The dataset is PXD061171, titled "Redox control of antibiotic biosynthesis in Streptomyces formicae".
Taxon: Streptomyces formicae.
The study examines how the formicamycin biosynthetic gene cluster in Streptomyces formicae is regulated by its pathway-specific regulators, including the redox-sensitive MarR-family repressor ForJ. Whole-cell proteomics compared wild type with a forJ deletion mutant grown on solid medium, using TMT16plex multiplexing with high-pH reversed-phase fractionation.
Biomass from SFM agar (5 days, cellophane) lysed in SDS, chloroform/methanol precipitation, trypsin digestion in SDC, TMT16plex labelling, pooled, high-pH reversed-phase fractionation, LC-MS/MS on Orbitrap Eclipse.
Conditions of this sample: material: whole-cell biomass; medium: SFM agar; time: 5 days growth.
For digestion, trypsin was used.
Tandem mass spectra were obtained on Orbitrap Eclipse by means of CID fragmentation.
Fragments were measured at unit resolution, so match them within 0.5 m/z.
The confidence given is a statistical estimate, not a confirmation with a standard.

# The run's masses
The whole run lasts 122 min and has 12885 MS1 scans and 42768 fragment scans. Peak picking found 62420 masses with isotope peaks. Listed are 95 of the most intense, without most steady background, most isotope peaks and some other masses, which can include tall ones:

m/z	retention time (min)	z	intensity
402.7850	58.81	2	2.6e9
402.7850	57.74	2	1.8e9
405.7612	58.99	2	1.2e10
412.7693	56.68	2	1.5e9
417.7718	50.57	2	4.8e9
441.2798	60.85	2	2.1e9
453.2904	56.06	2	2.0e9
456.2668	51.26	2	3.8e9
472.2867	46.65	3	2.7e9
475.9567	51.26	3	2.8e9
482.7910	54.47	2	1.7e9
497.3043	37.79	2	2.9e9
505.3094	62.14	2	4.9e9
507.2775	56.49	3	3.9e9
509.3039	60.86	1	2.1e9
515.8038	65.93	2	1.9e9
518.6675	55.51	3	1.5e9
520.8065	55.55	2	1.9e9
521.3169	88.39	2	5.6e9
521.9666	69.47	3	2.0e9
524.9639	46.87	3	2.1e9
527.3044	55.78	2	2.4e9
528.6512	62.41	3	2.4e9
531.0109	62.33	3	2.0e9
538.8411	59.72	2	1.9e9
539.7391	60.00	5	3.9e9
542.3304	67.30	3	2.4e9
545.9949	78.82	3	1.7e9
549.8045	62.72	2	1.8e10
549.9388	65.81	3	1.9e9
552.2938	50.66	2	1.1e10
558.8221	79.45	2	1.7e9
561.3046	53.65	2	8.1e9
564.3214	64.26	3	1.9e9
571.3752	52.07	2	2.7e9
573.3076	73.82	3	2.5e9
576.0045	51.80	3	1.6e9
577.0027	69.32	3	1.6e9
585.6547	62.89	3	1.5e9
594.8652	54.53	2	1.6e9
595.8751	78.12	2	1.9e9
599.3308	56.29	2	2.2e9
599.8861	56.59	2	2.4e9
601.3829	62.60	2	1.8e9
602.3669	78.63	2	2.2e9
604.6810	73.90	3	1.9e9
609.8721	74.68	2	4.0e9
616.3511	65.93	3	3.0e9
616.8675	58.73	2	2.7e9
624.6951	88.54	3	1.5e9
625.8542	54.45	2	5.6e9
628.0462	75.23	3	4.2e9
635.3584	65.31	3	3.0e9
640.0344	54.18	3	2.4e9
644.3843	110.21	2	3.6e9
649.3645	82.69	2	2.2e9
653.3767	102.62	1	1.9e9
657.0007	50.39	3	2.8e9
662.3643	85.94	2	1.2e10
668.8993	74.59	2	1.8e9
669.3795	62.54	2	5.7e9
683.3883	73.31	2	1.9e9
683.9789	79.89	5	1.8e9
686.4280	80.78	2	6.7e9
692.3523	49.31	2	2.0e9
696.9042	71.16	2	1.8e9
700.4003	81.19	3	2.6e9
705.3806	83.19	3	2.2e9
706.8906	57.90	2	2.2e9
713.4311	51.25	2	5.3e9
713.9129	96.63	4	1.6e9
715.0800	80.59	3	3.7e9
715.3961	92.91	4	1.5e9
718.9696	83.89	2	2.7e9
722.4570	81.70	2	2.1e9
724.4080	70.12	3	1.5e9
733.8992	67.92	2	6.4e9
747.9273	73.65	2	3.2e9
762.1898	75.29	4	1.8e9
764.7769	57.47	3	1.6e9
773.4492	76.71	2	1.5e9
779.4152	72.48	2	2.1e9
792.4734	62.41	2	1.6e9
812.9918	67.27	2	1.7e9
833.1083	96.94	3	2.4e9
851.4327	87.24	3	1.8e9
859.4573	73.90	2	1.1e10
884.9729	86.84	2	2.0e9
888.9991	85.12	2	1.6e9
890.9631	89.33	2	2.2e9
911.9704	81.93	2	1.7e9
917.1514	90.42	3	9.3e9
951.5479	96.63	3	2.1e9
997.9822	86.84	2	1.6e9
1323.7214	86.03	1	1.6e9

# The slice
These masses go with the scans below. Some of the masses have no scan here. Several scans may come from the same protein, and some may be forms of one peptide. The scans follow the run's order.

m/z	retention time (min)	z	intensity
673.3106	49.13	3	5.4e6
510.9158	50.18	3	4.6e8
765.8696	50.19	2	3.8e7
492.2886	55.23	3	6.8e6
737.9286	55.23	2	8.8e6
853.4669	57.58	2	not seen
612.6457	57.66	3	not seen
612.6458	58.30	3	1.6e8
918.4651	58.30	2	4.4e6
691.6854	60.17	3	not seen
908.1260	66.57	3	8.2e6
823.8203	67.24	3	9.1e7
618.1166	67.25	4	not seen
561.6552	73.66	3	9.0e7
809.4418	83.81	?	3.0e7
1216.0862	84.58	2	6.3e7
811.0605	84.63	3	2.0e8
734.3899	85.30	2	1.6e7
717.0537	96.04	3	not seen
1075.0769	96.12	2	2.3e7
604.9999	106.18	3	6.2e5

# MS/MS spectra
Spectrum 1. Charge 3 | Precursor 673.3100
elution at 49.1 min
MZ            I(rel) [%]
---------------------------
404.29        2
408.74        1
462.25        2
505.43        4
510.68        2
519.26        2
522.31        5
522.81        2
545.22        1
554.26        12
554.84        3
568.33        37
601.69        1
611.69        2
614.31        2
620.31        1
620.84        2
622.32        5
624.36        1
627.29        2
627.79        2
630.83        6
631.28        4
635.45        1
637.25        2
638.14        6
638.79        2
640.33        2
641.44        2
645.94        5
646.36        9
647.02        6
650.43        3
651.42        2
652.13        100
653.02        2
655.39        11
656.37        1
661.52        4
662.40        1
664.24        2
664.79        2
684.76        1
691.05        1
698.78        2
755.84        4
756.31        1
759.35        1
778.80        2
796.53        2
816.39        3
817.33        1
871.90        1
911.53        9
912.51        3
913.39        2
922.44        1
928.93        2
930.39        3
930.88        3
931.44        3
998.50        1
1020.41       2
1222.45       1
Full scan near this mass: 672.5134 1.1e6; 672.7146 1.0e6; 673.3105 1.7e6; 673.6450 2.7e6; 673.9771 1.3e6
Likeliest peptide: (tmtpro)-VTYQDSGM(ox)GHC(cam)WTR - 0.99
From: Secreted protein (KY5_7200, A0A291QKX4)
Assignments: 404.29 is b1, 462.25 is y3, 505.43 is b2, 510.68 is y8^2, 554.26 is y9^2, 622.32 is y4, 650.43 is b3-H2O, 778.80 is b11^2, 816.39 is y6, 817.33 is y6 13C, 911.53 is b5, 912.51 is b5 13C

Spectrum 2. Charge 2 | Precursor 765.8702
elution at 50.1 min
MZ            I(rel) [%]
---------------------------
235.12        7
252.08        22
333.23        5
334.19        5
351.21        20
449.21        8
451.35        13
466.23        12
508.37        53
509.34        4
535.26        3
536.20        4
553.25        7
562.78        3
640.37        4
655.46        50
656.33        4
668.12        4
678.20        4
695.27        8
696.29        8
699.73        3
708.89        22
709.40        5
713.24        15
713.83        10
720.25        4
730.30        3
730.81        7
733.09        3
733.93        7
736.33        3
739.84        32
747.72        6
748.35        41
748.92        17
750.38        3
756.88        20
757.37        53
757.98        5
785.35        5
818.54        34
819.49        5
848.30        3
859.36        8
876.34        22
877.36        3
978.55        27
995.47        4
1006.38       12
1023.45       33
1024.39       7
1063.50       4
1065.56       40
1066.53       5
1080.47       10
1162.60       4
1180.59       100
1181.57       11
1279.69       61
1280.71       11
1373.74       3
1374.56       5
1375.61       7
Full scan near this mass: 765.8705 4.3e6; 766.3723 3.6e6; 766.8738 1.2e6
Likeliest peptide: NHVDSC(cam)YFGK(tmtpro) - 0.99
From: Tellurium resistance protein TerD (KY5_1814, A0A291Q5E9)
Assignments: 235.12 is b2-NH3, 252.08 is b2, 333.23 is b3-H2O, 351.21 is b3, 449.21 is b4-NH3, 451.35 is y1, 466.23 is b4, 508.37 is y2, 509.34 is y2 13C, 535.26 is b5-H2O, 536.20 is b5-NH3, 553.25 is b5, 640.37 is y8^2, 655.46 is y3, 656.33 is y3 13C, 695.27 is b6-H2O, 696.29 is b6-NH3, 708.89 is y9^2, 713.24 is b6, 756.88 is precursor-H2O^2, 818.54 is y4, 819.49 is y4 13C, 859.36 is b7-NH3, 876.34 is b7, 877.36 is b7 13C, 978.55 is y5, 995.47 is a8, 1006.38 is b8-NH3, 1023.45 is b8, 1024.39 is b8 13C, 1063.50 is b9-NH3, 1065.56 is y6, 1066.53 is y6 13C, 1080.47 is b9, 1162.60 is y7-H2O, 1180.59 is y7, 1181.57 is y7 13C, 1279.69 is y8, 1280.71 is y8 13C

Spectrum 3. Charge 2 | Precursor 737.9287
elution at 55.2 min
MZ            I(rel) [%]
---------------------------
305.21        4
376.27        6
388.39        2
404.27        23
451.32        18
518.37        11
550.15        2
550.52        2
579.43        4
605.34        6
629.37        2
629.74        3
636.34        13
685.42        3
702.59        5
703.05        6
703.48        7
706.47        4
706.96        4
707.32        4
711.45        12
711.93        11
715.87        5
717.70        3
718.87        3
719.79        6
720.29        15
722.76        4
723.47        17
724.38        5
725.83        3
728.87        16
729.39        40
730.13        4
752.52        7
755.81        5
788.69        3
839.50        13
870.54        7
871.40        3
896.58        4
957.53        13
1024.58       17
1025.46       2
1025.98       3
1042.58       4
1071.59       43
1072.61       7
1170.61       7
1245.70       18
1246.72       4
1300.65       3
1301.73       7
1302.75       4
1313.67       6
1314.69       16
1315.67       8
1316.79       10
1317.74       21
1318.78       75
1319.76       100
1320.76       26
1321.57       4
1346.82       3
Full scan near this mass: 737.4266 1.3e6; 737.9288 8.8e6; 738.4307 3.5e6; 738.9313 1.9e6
Likeliest peptide: (tmtpro)-VNSFSGQK(tmtpro) - 0.99
From: Tellurium resistance protein TerD (KY5_1814, A0A291Q5E9)
Assignments: 376.27 is a1, 404.27 is b1, 451.32 is y1, 518.37 is b2, 579.43 is y2, 605.34 is b3, 636.34 is y3, 706.47 is y4-NH3, 723.47 is y4, 724.38 is y4 13C, 728.87 is precursor-H2O^2, 752.52 is b4, 839.50 is b5, 870.54 is y5, 871.40 is y5 13C, 896.58 is b6, 957.53 is y6, 1024.58 is b7, 1025.46 is b7 13C, 1071.59 is y7, 1072.61 is y7 13C

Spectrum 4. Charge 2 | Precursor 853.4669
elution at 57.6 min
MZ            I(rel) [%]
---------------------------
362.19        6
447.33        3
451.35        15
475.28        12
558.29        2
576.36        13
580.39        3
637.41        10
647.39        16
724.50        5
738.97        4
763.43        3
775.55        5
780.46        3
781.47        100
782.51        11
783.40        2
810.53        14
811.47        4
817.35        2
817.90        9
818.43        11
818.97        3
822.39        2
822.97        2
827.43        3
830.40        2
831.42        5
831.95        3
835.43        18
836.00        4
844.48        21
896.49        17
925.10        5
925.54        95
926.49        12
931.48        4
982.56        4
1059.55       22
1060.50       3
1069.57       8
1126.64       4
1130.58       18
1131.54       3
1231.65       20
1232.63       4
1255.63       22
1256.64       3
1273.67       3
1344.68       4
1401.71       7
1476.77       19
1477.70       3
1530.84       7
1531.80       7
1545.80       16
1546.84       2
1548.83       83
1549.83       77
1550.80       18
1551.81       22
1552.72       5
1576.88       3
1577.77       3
Likeliest peptide: (tmtpro)-GLTAYDGSGEK(tmtpro) - 0.99
From: PRC-barrel domain-containing protein (KY5_6535, A0A291QJC0)
Assignments: 362.19 is b1, 447.33 is a2, 451.35 is y1, 475.28 is b2, 558.29 is b3-H2O, 576.36 is b3, 580.39 is y2, 637.41 is y3, 647.39 is b4, 724.50 is y4, 763.43 is y5-H2O, 781.47 is y5, 782.51 is y5 13C, 810.53 is b5, 811.47 is b5 13C, 844.48 is precursor-H2O^2, 896.49 is y6, 925.54 is b6, 926.49 is b6 13C, 982.56 is b7, 1059.55 is y7, 1060.50 is y7 13C, 1069.57 is b8, 1126.64 is b9, 1130.58 is y8, 1131.54 is y8 13C, 1231.65 is y9, 1232.63 is y9 13C, 1255.63 is b10, 1256.64 is b10 13C, 1344.68 is y10

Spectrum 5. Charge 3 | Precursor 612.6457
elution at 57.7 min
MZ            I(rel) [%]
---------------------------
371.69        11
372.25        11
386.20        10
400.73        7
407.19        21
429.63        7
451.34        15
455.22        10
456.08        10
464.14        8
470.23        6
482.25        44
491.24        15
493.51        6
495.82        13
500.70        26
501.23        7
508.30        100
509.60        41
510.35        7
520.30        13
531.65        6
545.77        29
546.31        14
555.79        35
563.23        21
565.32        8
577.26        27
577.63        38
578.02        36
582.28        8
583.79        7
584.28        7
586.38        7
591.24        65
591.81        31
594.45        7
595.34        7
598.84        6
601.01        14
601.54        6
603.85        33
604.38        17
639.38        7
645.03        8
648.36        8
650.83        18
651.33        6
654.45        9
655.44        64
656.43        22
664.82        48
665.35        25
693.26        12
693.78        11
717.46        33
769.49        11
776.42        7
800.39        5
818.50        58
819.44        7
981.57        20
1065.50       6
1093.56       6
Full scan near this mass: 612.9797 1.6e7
Compared with scan 2, this peptide measures about 305.19 Da heavier. The peaks in common include that scan's y1, y2, y3, y4 and y6.
Likeliest peptide: (tmtpro)-N(deam)HVDSC(cam)YFGK(tmtpro) - 0.95
From: Tellurium resistance protein TerD (KY5_1814, A0A291Q5E9)
Assignments: 386.20 is b4^2, 451.34 is y1, 500.70 is b6-H2O^2, 508.30 is y2, 509.60 is b6^2, 591.24 is b7^2 or y7^2, 639.38 is b3-NH3, 655.44 is y3, 664.82 is b8^2, 693.26 is b9^2, 800.39 is y4-H2O, 818.50 is y4, 819.44 is y4 13C, 1065.50 is y6

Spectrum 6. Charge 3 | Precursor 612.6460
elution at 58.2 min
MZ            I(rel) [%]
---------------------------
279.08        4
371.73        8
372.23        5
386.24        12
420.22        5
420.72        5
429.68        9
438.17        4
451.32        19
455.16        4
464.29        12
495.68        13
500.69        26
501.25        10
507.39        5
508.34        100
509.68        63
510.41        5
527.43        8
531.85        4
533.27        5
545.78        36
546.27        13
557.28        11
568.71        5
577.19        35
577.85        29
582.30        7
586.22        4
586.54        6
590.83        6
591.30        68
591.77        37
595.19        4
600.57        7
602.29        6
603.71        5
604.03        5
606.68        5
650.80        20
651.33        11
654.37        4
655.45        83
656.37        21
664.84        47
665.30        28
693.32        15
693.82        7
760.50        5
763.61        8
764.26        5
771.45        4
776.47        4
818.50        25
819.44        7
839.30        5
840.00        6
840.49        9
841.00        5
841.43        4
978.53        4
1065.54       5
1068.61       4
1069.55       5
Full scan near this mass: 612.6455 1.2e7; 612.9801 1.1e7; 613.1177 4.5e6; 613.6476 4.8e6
The same precursor as scan 5. Recurring here: scan 5's b6^2, b8^2, b9^2, y1, y2, y3, y4 and y6.
Likeliest peptide: (tmtpro)-N(deam)HVDSC(cam)YFGK(tmtpro) - 0.99
From: Tellurium resistance protein TerD (KY5_1814, A0A291Q5E9)
Assignments: 386.24 is b4^2, 420.22 is b1, 429.68 is b5^2, 451.32 is y1, 500.69 is b6-H2O^2, 508.34 is y2, 509.68 is b6^2, 533.27 is y6^2, 557.28 is b2, 590.83 is y7^2, 655.45 is y3, 664.84 is b8^2, 693.32 is b9^2, 771.45 is b4, 818.50 is y4, 819.44 is y4 13C, 840.49 is b5-H2O, 978.53 is y5, 1065.54 is y6

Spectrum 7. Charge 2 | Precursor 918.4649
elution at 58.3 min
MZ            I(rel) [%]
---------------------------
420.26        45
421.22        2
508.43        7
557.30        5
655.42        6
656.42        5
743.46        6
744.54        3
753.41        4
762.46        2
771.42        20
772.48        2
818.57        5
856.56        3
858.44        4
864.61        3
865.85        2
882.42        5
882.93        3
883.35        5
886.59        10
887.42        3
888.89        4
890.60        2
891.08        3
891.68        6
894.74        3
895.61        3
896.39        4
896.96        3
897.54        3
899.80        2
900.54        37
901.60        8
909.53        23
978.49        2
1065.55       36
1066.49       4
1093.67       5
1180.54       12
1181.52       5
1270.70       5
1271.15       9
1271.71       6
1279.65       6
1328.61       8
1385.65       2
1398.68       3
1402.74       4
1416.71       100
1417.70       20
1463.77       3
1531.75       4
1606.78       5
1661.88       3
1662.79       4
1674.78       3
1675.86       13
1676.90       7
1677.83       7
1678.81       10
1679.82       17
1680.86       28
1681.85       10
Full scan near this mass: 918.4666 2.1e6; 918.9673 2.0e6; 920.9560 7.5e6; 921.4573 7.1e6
The same neutral mass as scan 5, in a different charge state. Recurring here: that scan's y2, y3, y4 and y6.
Likeliest peptide: (tmtpro)-N(deam)HVDSC(cam)YFGK(tmtpro) - 0.99
From: Tellurium resistance protein TerD (KY5_1814, A0A291Q5E9)
Assignments: 420.26 is b1, 421.22 is b1 13C, 508.43 is y2, 557.30 is b2, 655.42 is y3, 656.42 is b3, 743.46 is a4, 753.41 is b4-H2O, 771.42 is b4, 772.48 is b4 13C, 818.57 is y4, 858.44 is b5, 909.53 is precursor-H2O^2, 978.49 is y5, 1065.55 is y6, 1066.49 is y6 13C, 1180.54 is y7, 1181.52 is b7, 1279.65 is y8, 1328.61 is b8, 1385.65 is b9, 1398.68 is y9-H2O, 1416.71 is y9, 1417.70 is y9 13C

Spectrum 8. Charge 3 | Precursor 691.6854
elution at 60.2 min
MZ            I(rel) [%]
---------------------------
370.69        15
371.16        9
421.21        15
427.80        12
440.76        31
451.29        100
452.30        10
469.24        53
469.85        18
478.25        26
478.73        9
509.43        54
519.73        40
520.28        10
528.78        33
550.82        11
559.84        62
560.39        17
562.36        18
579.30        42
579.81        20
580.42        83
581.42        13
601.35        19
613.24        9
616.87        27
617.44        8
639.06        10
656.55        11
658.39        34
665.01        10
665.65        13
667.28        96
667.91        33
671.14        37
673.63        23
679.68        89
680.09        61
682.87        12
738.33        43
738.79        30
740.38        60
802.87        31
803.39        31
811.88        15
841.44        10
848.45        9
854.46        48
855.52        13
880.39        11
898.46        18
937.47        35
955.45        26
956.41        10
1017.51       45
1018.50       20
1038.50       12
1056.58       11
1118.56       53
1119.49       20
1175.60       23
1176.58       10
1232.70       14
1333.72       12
Likeliest peptide: (tmtpro)-SAVEYYTGGTC(cam)EK(tmtpro) - 0.99
From: Alpha-galactosidase (KY5_0888, A0A291Q335)
Assignments: 370.69 is y3^2, 421.21 is y4^2, 451.29 is y1, 452.30 is y1 13C, 478.25 is y6^2, 509.43 is b6^2, 528.78 is y7^2, 550.82 is b7-H2O^2, 559.84 is b7^2, 562.36 is b3, 579.30 is b8-H2O^2, 580.42 is y2, 581.42 is y2 13C, 601.35 is y8-H2O^2, 616.87 is b9^2, 658.39 is b10-H2O^2, 667.28 is b10^2, 682.87 is y9-H2O^2, 738.33 is b11-H2O^2, 740.38 is y3, 802.87 is b12-H2O^2, 811.88 is b12^2, 841.44 is y4, 854.46 is b5, 855.52 is b5 13C, 898.46 is y5, 955.45 is y6, 956.41 is y6 13C, 1017.51 is b6, 1018.50 is b6 13C, 1038.50 is y7-H2O, 1056.58 is y7, 1118.56 is b7, 1119.49 is b7 13C, 1175.60 is b8, 1176.58 is b8 13C, 1232.70 is b9, 1333.72 is b10

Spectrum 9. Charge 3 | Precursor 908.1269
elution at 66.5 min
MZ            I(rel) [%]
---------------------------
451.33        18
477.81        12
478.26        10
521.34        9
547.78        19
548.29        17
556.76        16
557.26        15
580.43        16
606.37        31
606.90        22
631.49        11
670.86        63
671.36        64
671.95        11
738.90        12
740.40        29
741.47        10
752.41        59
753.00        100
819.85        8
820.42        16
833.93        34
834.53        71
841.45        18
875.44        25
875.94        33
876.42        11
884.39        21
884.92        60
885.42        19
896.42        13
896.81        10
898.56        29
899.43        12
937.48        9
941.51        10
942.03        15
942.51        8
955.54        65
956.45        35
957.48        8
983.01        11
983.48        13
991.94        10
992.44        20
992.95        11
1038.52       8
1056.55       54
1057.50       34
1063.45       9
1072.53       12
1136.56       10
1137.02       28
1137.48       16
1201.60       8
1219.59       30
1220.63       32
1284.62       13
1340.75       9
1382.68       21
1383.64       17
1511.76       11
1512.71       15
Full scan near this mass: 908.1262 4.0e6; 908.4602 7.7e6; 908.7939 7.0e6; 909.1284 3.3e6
Compared with scan 8, the neutral mass is about 649.32 Da heavier. Shared peaks include scan 8's y1, y2, y3, y4, y5, y6 and y7. Shifted by that mass, divided by the ion's charge: scan 8's b6^2 to 833.93 (b13^2 here), b7^2 to 884.39 (b14^2 here), b9^2 to 941.51 (b16^2 here), b10^2 to 991.94 (b17^2 here), b12^2 to 1137.02 (b19^2 here).
Likeliest peptide: (tmtpro)-GLGVHADSAVEYYTGGTC(cam)EK(tmtpro) - 0.99
From: Alpha-galactosidase (KY5_0888, A0A291Q335)
Assignments: 451.33 is y1, 477.81 is b7^2, 521.34 is b8^2, 556.76 is b9^2, 580.43 is y2, 606.37 is b10^2, 631.49 is b4, 671.36 is b11^2, 740.40 is y3, 741.47 is y3 13C, 752.41 is b12^2, 833.93 is b13^2, 841.45 is y4, 875.44 is b14-H2O^2, 884.39 is b14^2, 898.56 is y5, 899.43 is y5 13C, 941.51 is b16^2, 955.54 is y6, 956.45 is y6 13C, 983.01 is b17-H2O^2, 991.94 is b17^2, 1038.52 is y7-H2O, 1056.55 is y7, 1057.50 is y7 13C, 1137.02 is b19^2, 1201.60 is y8-H2O, 1219.59 is y8, 1340.75 is b11, 1382.68 is y9, 1383.64 is y9 13C, 1511.76 is y10

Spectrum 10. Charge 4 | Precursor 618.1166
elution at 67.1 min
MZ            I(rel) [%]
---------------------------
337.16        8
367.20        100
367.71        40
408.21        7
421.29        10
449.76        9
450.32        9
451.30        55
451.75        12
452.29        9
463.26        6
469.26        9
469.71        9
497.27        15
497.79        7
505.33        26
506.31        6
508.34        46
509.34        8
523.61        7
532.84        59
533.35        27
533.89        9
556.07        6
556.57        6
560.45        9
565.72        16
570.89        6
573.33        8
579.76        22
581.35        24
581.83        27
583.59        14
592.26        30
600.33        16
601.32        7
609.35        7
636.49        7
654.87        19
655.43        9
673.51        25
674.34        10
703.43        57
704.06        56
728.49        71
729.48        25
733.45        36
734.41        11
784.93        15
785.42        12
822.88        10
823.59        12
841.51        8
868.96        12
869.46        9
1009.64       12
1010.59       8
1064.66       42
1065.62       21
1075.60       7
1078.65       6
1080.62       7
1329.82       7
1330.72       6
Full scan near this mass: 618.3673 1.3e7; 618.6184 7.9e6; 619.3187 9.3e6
Likeliest peptide: (tmtpro)-LAAPAPPAAPPAPAAPAPGAGK(tmtpro) - 0.99
From: Tellurium resistance protein TerD (KY5_1814, A0A291Q5E9)
Assignments: 367.20 is y5^2, 451.30 is y1, 497.27 is b8^2, 508.34 is y2, 509.34 is y2 13C, 532.84 is b9^2, 560.45 is b3, 570.89 is y10^2, 636.49 is y4, 654.87 is y12^2, 703.43 is y13^2, 728.49 is b5, 729.48 is b5 13C, 733.45 is y5, 734.41 is y5 13C, 784.93 is b15^2, 822.88 is y16^2, 868.96 is b17^2, 1064.66 is b9, 1065.62 is b9 13C, 1329.82 is b12, 1330.72 is b12 13C

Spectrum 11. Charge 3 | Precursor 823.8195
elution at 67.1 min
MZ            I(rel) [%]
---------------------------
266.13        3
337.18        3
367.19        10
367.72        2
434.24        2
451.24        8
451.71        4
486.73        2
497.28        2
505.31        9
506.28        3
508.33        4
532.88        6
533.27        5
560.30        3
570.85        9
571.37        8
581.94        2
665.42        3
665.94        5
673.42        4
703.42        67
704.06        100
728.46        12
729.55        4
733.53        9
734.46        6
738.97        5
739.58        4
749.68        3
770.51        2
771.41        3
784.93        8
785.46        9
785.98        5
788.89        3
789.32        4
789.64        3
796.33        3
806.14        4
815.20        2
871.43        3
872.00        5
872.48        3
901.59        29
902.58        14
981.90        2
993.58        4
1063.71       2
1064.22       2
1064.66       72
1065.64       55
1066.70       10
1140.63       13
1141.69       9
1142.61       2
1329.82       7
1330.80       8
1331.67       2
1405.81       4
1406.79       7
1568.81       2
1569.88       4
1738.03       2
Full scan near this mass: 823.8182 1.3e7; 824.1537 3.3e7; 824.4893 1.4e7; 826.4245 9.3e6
The same neutral mass as scan 10, at another charge and at about the same time. The peaks in common include that scan's b5, b9, b12, y2, y5, y5^2, y10^2 and y13^2.
Likeliest peptide: (tmtpro)-LAAPAPPAAPPAPAAPAPGAGK(tmtpro) - 0.90
From: Tellurium resistance protein TerD (KY5_1814, A0A291Q5E9)
Assignments: 367.19 is y5^2, 508.33 is y2, 560.30 is b3, 570.85 is y10^2, 665.42 is b12^2, 703.42 is y13^2, 728.46 is b5, 729.55 is b5 13C, 733.53 is y5, 734.46 is y5 13C, 738.97 is y14^2, 749.68 is b14^2, 785.46 is b15^2, 871.43 is y17^2, 901.59 is y7, 902.58 is y7 13C, 993.58 is b8, 1064.66 is b9, 1065.64 is b9 13C, 1140.63 is y10, 1141.69 is y10 13C, 1329.82 is b12, 1405.81 is y13, 1568.81 is b15

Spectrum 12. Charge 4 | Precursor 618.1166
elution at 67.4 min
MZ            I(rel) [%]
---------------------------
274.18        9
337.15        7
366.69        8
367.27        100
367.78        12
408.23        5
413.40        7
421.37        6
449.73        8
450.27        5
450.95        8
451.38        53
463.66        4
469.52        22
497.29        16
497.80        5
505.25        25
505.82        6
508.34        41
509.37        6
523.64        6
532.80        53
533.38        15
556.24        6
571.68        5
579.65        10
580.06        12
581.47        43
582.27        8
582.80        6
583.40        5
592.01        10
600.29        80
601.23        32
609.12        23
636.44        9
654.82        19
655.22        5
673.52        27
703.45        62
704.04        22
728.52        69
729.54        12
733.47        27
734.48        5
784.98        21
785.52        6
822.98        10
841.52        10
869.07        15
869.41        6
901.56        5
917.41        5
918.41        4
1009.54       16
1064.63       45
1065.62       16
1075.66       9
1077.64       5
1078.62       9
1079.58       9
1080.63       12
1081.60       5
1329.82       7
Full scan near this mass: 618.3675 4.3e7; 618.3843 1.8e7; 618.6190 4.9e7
The same precursor as scan 10 and at about the same time. Shared peaks include scan 10's y1, y2, y4, y5, y5^2, y12^2, y13^2 and y16^2.
Likeliest peptide: (tmtpro)-LAAPAPPAAPPAPAAPAPGAGK(tmtpro) - 0.99
From: Tellurium resistance protein TerD (KY5_1814, A0A291Q5E9)
Assignments: 367.27 is y5^2, 451.38 is y1, 497.29 is b8^2, 508.34 is y2, 509.37 is y2 13C, 532.80 is b9^2, 581.47 is b10^2, 636.44 is y4, 654.82 is y12^2, 703.45 is y13^2, 728.52 is b5, 729.54 is b5 13C, 733.47 is y5, 734.48 is y5 13C, 784.98 is b15^2, 822.98 is y16^2, 869.07 is b17^2, 901.56 is y7, 1064.63 is b9, 1065.62 is b9 13C, 1329.82 is b12

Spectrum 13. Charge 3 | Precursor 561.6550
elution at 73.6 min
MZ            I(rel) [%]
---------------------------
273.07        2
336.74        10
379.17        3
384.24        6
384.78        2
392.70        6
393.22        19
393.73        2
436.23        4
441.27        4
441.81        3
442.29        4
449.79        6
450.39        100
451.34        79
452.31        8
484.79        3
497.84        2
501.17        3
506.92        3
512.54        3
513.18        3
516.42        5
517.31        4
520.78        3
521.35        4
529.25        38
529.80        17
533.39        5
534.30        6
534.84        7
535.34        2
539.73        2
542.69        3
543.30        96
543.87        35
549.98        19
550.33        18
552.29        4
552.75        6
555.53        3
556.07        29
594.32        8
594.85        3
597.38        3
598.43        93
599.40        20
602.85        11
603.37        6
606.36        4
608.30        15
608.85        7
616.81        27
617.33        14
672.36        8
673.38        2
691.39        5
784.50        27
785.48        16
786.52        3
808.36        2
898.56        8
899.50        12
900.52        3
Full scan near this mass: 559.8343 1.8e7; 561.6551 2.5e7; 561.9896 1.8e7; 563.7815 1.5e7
Likeliest peptide: (tmtpro)-HTELNWFK(tmtpro) - 0.99
From: Putative secreted peptidase (KY5_2507c, A0A291Q7P9)
Assignments: 336.74 is b3^2, 393.22 is b4^2, 442.29 is b1, 449.79 is y4^2, 450.39 is b5^2, 451.34 is y1, 452.31 is y1 13C, 543.30 is b2 or b6^2, 556.07 is precursor-H2O^3, 598.43 is y2, 599.40 is y2 13C, 608.30 is b7-NH3^2 or b7-H2O^2, 616.81 is b7^2, 672.36 is b3, 673.38 is b3 13C, 784.50 is y3, 898.56 is y4, 899.50 is b5, 900.52 is b5 13C

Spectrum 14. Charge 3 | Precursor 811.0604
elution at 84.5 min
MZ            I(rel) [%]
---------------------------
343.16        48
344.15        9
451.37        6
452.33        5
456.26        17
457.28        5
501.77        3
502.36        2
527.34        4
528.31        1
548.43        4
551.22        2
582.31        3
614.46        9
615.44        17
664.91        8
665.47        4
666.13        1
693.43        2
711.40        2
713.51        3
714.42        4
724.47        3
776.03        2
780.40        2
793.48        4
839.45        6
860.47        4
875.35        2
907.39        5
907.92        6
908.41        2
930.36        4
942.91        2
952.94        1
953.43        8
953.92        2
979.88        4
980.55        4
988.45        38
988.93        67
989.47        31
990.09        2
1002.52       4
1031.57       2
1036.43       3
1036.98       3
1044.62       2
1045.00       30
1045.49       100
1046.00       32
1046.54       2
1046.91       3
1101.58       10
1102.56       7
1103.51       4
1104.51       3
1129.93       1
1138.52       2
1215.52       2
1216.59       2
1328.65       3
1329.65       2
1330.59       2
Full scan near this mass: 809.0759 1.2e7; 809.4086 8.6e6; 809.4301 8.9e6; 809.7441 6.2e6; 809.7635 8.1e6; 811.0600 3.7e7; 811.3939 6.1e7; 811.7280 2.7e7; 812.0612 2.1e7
Likeliest peptide: (tmtpro)-DAGYQYVNLDDC(cam)WALPAR - 0.99
From: Alpha-galactosidase (KY5_0888, A0A291Q335)
Assignments: 343.16 is y3, 456.26 is y4, 457.28 is y4 13C, 527.34 is y5, 528.31 is y5 13C, 548.43 is b3, 664.91 is b9^2, 711.40 is b4, 839.45 is b5, 988.45 is y8, 988.93 is b14^2, 1002.52 is b6, 1045.00 is b15^2, 1101.58 is b7, 1102.56 is b7 13C, 1216.59 is y10, 1328.65 is b9, 1329.65 is b9 13C

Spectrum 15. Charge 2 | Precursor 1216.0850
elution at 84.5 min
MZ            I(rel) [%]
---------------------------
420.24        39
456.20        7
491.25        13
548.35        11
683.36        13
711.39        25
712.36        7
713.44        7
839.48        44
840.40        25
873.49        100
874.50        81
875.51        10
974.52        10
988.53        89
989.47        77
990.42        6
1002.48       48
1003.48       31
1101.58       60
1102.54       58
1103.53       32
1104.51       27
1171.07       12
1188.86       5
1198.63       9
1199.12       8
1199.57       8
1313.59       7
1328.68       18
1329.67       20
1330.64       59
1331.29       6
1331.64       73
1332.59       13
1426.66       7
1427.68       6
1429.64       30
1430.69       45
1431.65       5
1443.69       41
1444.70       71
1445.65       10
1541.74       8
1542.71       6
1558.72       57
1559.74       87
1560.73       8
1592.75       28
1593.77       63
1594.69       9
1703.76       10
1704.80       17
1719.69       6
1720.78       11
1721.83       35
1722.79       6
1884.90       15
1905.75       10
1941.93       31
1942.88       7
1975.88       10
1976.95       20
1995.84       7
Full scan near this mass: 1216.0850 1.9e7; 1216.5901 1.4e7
The same neutral mass as scan 14, at another charge and at about the same time. Recurring here: that scan's b3, b4, b5, b6, b7, b9, y4 and y8.
Likeliest peptide: (tmtpro)-DAGYQYVNLDDC(cam)WALPAR - 0.99
From: Alpha-galactosidase (KY5_0888, A0A291Q335)
Assignments: 420.24 is b1, 456.20 is y4, 491.25 is b2, 548.35 is b3, 683.36 is a4, 711.39 is b4, 712.36 is b4 13C, 713.44 is y6, 839.48 is b5, 840.40 is b5 13C, 873.49 is y7, 974.52 is a6, 988.53 is y8, 1002.48 is b6, 1003.48 is b6 13C, 1101.58 is b7, 1103.53 is y9, 1104.51 is y9 13C, 1198.63 is b8-NH3, 1313.59 is y11-NH3, 1328.68 is b9, 1330.64 is y11, 1426.66 is b10-NH3, 1427.68 is b10-NH3 13C, 1429.64 is y12, 1443.69 is b10, 1541.74 is b11-NH3, 1542.71 is b11-NH3 13C, 1558.72 is b11, 1592.75 is y13, 1703.76 is y14-NH3, 1720.78 is y14, 1975.88 is b14

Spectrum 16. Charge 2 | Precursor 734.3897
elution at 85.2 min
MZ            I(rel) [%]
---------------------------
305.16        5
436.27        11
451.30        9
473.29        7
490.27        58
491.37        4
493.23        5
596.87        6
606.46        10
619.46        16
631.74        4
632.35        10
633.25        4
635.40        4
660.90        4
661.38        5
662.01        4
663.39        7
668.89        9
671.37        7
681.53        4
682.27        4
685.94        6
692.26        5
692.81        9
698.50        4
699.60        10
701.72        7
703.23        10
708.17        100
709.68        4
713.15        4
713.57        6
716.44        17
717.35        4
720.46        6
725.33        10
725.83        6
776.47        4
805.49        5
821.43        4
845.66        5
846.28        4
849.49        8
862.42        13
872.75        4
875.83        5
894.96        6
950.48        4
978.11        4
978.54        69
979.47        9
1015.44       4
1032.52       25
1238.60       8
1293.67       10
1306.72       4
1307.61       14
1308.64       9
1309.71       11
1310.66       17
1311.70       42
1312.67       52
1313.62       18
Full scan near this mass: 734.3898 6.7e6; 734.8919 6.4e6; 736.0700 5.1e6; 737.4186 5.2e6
Likeliest peptide: (tmtpro)-MGLGWEPAFR - 0.99
From: Tellurium resistance protein TerD (KY5_1814, A0A291Q5E9)
Assignments: 305.16 is y2-NH3, 436.27 is b1, 473.29 is y4-NH3, 490.27 is y4, 491.37 is y4 13C, 493.23 is b2, 606.46 is b3, 619.46 is y5, 635.40 is a4, 663.39 is b4, 725.33 is precursor-H2O^2, 805.49 is y6, 849.49 is b5, 862.42 is y7, 950.48 is a6, 978.54 is b6, 979.47 is b6 13C, 1015.44 is y9-NH3, 1032.52 is y9, 1293.67 is b9

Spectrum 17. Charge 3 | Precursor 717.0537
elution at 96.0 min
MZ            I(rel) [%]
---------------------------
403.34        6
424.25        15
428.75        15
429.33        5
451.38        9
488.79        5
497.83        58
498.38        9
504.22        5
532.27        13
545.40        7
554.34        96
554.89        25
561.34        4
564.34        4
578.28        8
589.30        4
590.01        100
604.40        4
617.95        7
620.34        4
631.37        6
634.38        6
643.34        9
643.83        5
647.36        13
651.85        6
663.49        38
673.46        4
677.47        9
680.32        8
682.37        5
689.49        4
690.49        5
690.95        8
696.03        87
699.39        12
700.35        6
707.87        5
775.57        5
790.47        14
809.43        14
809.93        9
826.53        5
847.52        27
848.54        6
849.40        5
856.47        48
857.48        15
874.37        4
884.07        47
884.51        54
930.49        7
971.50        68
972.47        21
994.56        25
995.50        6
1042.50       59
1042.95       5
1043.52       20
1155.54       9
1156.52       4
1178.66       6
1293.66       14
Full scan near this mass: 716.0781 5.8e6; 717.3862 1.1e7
Likeliest peptide: (tmtpro)-DSLGLGFLADPQVELDR - 0.99
From: Putative secreted peptidase (KY5_2507c, A0A291Q7P9)
Assignments: 403.34 is y3, 424.25 is b6^2, 428.75 is y7^2, 497.83 is b7^2, 532.27 is y4, 545.40 is b8-H2O^2, 554.34 is b8^2, 578.28 is y10^2, 590.01 is b9^2, 620.34 is b3, 631.37 is y5, 647.36 is b10^2, 651.85 is y11^2, 677.47 is b4, 680.32 is y12^2, 696.03 is b11^2, 790.47 is b5, 809.43 is b13^2, 847.52 is b6, 848.54 is b6 13C, 856.47 is y7, 857.48 is y7 13C, 930.49 is b15^2, 971.50 is y8, 972.47 is y8 13C, 994.56 is b7, 995.50 is b7 13C, 1042.50 is y9, 1155.54 is y10, 1156.52 is y10 13C, 1178.66 is b9, 1293.66 is b10

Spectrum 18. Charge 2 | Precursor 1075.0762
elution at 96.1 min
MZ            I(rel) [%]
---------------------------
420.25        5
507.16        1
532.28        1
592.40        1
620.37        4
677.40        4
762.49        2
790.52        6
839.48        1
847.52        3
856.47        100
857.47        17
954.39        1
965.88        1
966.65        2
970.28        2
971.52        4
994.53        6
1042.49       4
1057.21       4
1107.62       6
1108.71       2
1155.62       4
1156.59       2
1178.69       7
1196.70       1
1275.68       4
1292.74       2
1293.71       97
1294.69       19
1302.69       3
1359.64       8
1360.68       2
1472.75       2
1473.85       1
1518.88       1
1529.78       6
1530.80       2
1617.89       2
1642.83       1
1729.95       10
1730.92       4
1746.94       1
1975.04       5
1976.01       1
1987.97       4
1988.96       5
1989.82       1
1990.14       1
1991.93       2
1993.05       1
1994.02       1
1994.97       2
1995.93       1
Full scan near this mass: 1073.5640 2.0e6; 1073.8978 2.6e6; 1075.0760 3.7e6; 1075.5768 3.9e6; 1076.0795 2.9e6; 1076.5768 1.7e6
Same neutral mass as scan 17, at another charge and at about the same time. The peaks in common include scan 17's b7, b9, b10, y4, y7, y8, y9 and y10.
Likeliest peptide: (tmtpro)-DSLGLGFLADPQVELDR - 0.99
From: Putative secreted peptidase (KY5_2507c, A0A291Q7P9)
Assignments: 420.25 is b1, 532.28 is y4, 592.40 is a3, 620.37 is b3, 677.40 is b4, 790.52 is b5, 847.52 is b6, 856.47 is y7, 857.47 is y7 13C, 971.52 is y8, 994.53 is b7, 1042.49 is y9, 1107.62 is b8, 1108.71 is b8 13C, 1155.62 is y10, 1156.59 is y10 13C, 1178.69 is b9, 1275.68 is b10-H2O, 1293.71 is b10, 1294.69 is b10 13C, 1302.69 is y11, 1359.64 is y12, 1360.68 is y12 13C, 1518.88 is b12, 1529.78 is y14, 1530.80 is y14 13C, 1617.89 is b13, 1729.95 is y16, 1730.92 is y16 13C, 1746.94 is b14, 1975.04 is b16, 1976.01 is b16 13C

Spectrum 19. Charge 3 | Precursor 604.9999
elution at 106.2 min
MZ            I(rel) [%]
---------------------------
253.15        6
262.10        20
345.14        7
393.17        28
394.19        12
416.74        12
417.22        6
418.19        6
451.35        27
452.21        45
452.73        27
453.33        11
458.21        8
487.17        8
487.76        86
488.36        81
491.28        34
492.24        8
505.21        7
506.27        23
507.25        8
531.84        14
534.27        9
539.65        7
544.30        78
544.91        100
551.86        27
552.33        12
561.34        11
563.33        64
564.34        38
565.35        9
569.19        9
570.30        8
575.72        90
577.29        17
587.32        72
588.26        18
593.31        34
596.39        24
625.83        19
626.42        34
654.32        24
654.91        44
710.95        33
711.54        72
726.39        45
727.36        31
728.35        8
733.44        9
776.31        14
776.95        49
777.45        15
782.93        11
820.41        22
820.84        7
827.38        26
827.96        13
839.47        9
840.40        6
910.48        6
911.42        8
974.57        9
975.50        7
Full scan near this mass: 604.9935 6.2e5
Likeliest peptide: (tmtpro)-ALDEVAALYGLMSR - 0.99
From: Ribonucleoside-diphosphate reductase (J4032_06545, A0ABY3WL57)
Assignments: 262.10 is y2, 393.17 is y3, 487.76 is b7^2, 491.28 is y9^2, 506.27 is y4, 507.25 is y4 13C, 544.30 is b8^2, 563.33 is y5, 625.83 is b9^2, 710.95 is b11^2, 726.39 is y6, 733.44 is b4, 776.31 is b12^2, 820.41 is b13^2, 839.47 is y7, 840.40 is y7 13C, 910.48 is y8, 974.57 is b7

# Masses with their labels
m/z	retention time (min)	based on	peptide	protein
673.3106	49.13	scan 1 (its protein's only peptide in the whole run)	(tmtpro)-VTYQDSGM(ox)GHC(cam)WTR	Secreted protein (A0A291QKX4) (rests on one peptide)
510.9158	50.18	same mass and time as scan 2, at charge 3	NHVDSC(cam)YFGK(tmtpro)	Tellurium resistance protein TerD (A0A291Q5E9)
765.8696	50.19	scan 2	NHVDSC(cam)YFGK(tmtpro)	Tellurium resistance protein TerD (A0A291Q5E9)
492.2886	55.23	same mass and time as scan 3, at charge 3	(tmtpro)-VNSFSGQK(tmtpro)	Tellurium resistance protein TerD (A0A291Q5E9)
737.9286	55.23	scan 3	(tmtpro)-VNSFSGQK(tmtpro)	Tellurium resistance protein TerD (A0A291Q5E9)
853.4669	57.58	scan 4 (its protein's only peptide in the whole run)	(tmtpro)-GLTAYDGSGEK(tmtpro)	PRC-barrel domain-containing protein (A0A291QJC0) (rests on one peptide)
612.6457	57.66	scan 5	(tmtpro)-N(deam)HVDSC(cam)YFGK(tmtpro)	Tellurium resistance protein TerD (A0A291Q5E9)
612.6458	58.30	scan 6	(tmtpro)-N(deam)HVDSC(cam)YFGK(tmtpro)	Tellurium resistance protein TerD (A0A291Q5E9)
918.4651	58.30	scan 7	(tmtpro)-N(deam)HVDSC(cam)YFGK(tmtpro)	Tellurium resistance protein TerD (A0A291Q5E9)
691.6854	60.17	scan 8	(tmtpro)-SAVEYYTGGTC(cam)EK(tmtpro)	Alpha-galactosidase (A0A291Q335)
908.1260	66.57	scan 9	(tmtpro)-GLGVHADSAVEYYTGGTC(cam)EK(tmtpro)	Alpha-galactosidase (A0A291Q335)
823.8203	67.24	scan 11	(tmtpro)-LAAPAPPAAPPAPAAPAPGAGK(tmtpro)	Tellurium resistance protein TerD (A0A291Q5E9)
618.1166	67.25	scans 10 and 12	(tmtpro)-LAAPAPPAAPPAPAAPAPGAGK(tmtpro)	Tellurium resistance protein TerD (A0A291Q5E9)
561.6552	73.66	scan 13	(tmtpro)-HTELNWFK(tmtpro)	Putative secreted peptidase (A0A291Q7P9)
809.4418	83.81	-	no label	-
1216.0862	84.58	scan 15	(tmtpro)-DAGYQYVNLDDC(cam)WALPAR	Alpha-galactosidase (A0A291Q335)
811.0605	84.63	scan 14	(tmtpro)-DAGYQYVNLDDC(cam)WALPAR	Alpha-galactosidase (A0A291Q335)
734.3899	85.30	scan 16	(tmtpro)-MGLGWEPAFR	Tellurium resistance protein TerD (A0A291Q5E9)
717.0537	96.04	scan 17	(tmtpro)-DSLGLGFLADPQVELDR	Putative secreted peptidase (A0A291Q7P9)
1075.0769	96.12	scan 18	(tmtpro)-DSLGLGFLADPQVELDR	Putative secreted peptidase (A0A291Q7P9)
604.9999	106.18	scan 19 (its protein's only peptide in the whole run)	(tmtpro)-ALDEVAALYGLMSR	Ribonucleoside-diphosphate reductase (A0ABY3WL57) (rests on one peptide)

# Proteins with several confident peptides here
- Scans 2, 3, 5, 6, 7, 10, 11, 12 and 16: 4 peptides of Tellurium resistance protein TerD (KY5_1814, A0A291Q5E9). These scans cover residues 204-225, 256-265, 283-292 and 336-343 of its 415 residues.
- Scans 8, 9, 14 and 15: 3 peptides of Alpha-galactosidase (KY5_0888, A0A291Q335). These scans cover residues 104-121 and 597-616 of its 694 residues.
- Scans 13, 17 and 18: 2 peptides of Putative secreted peptidase (KY5_2507c, A0A291Q7P9). These scans cover residues 662-678 and 989-996 of its 1223 residues.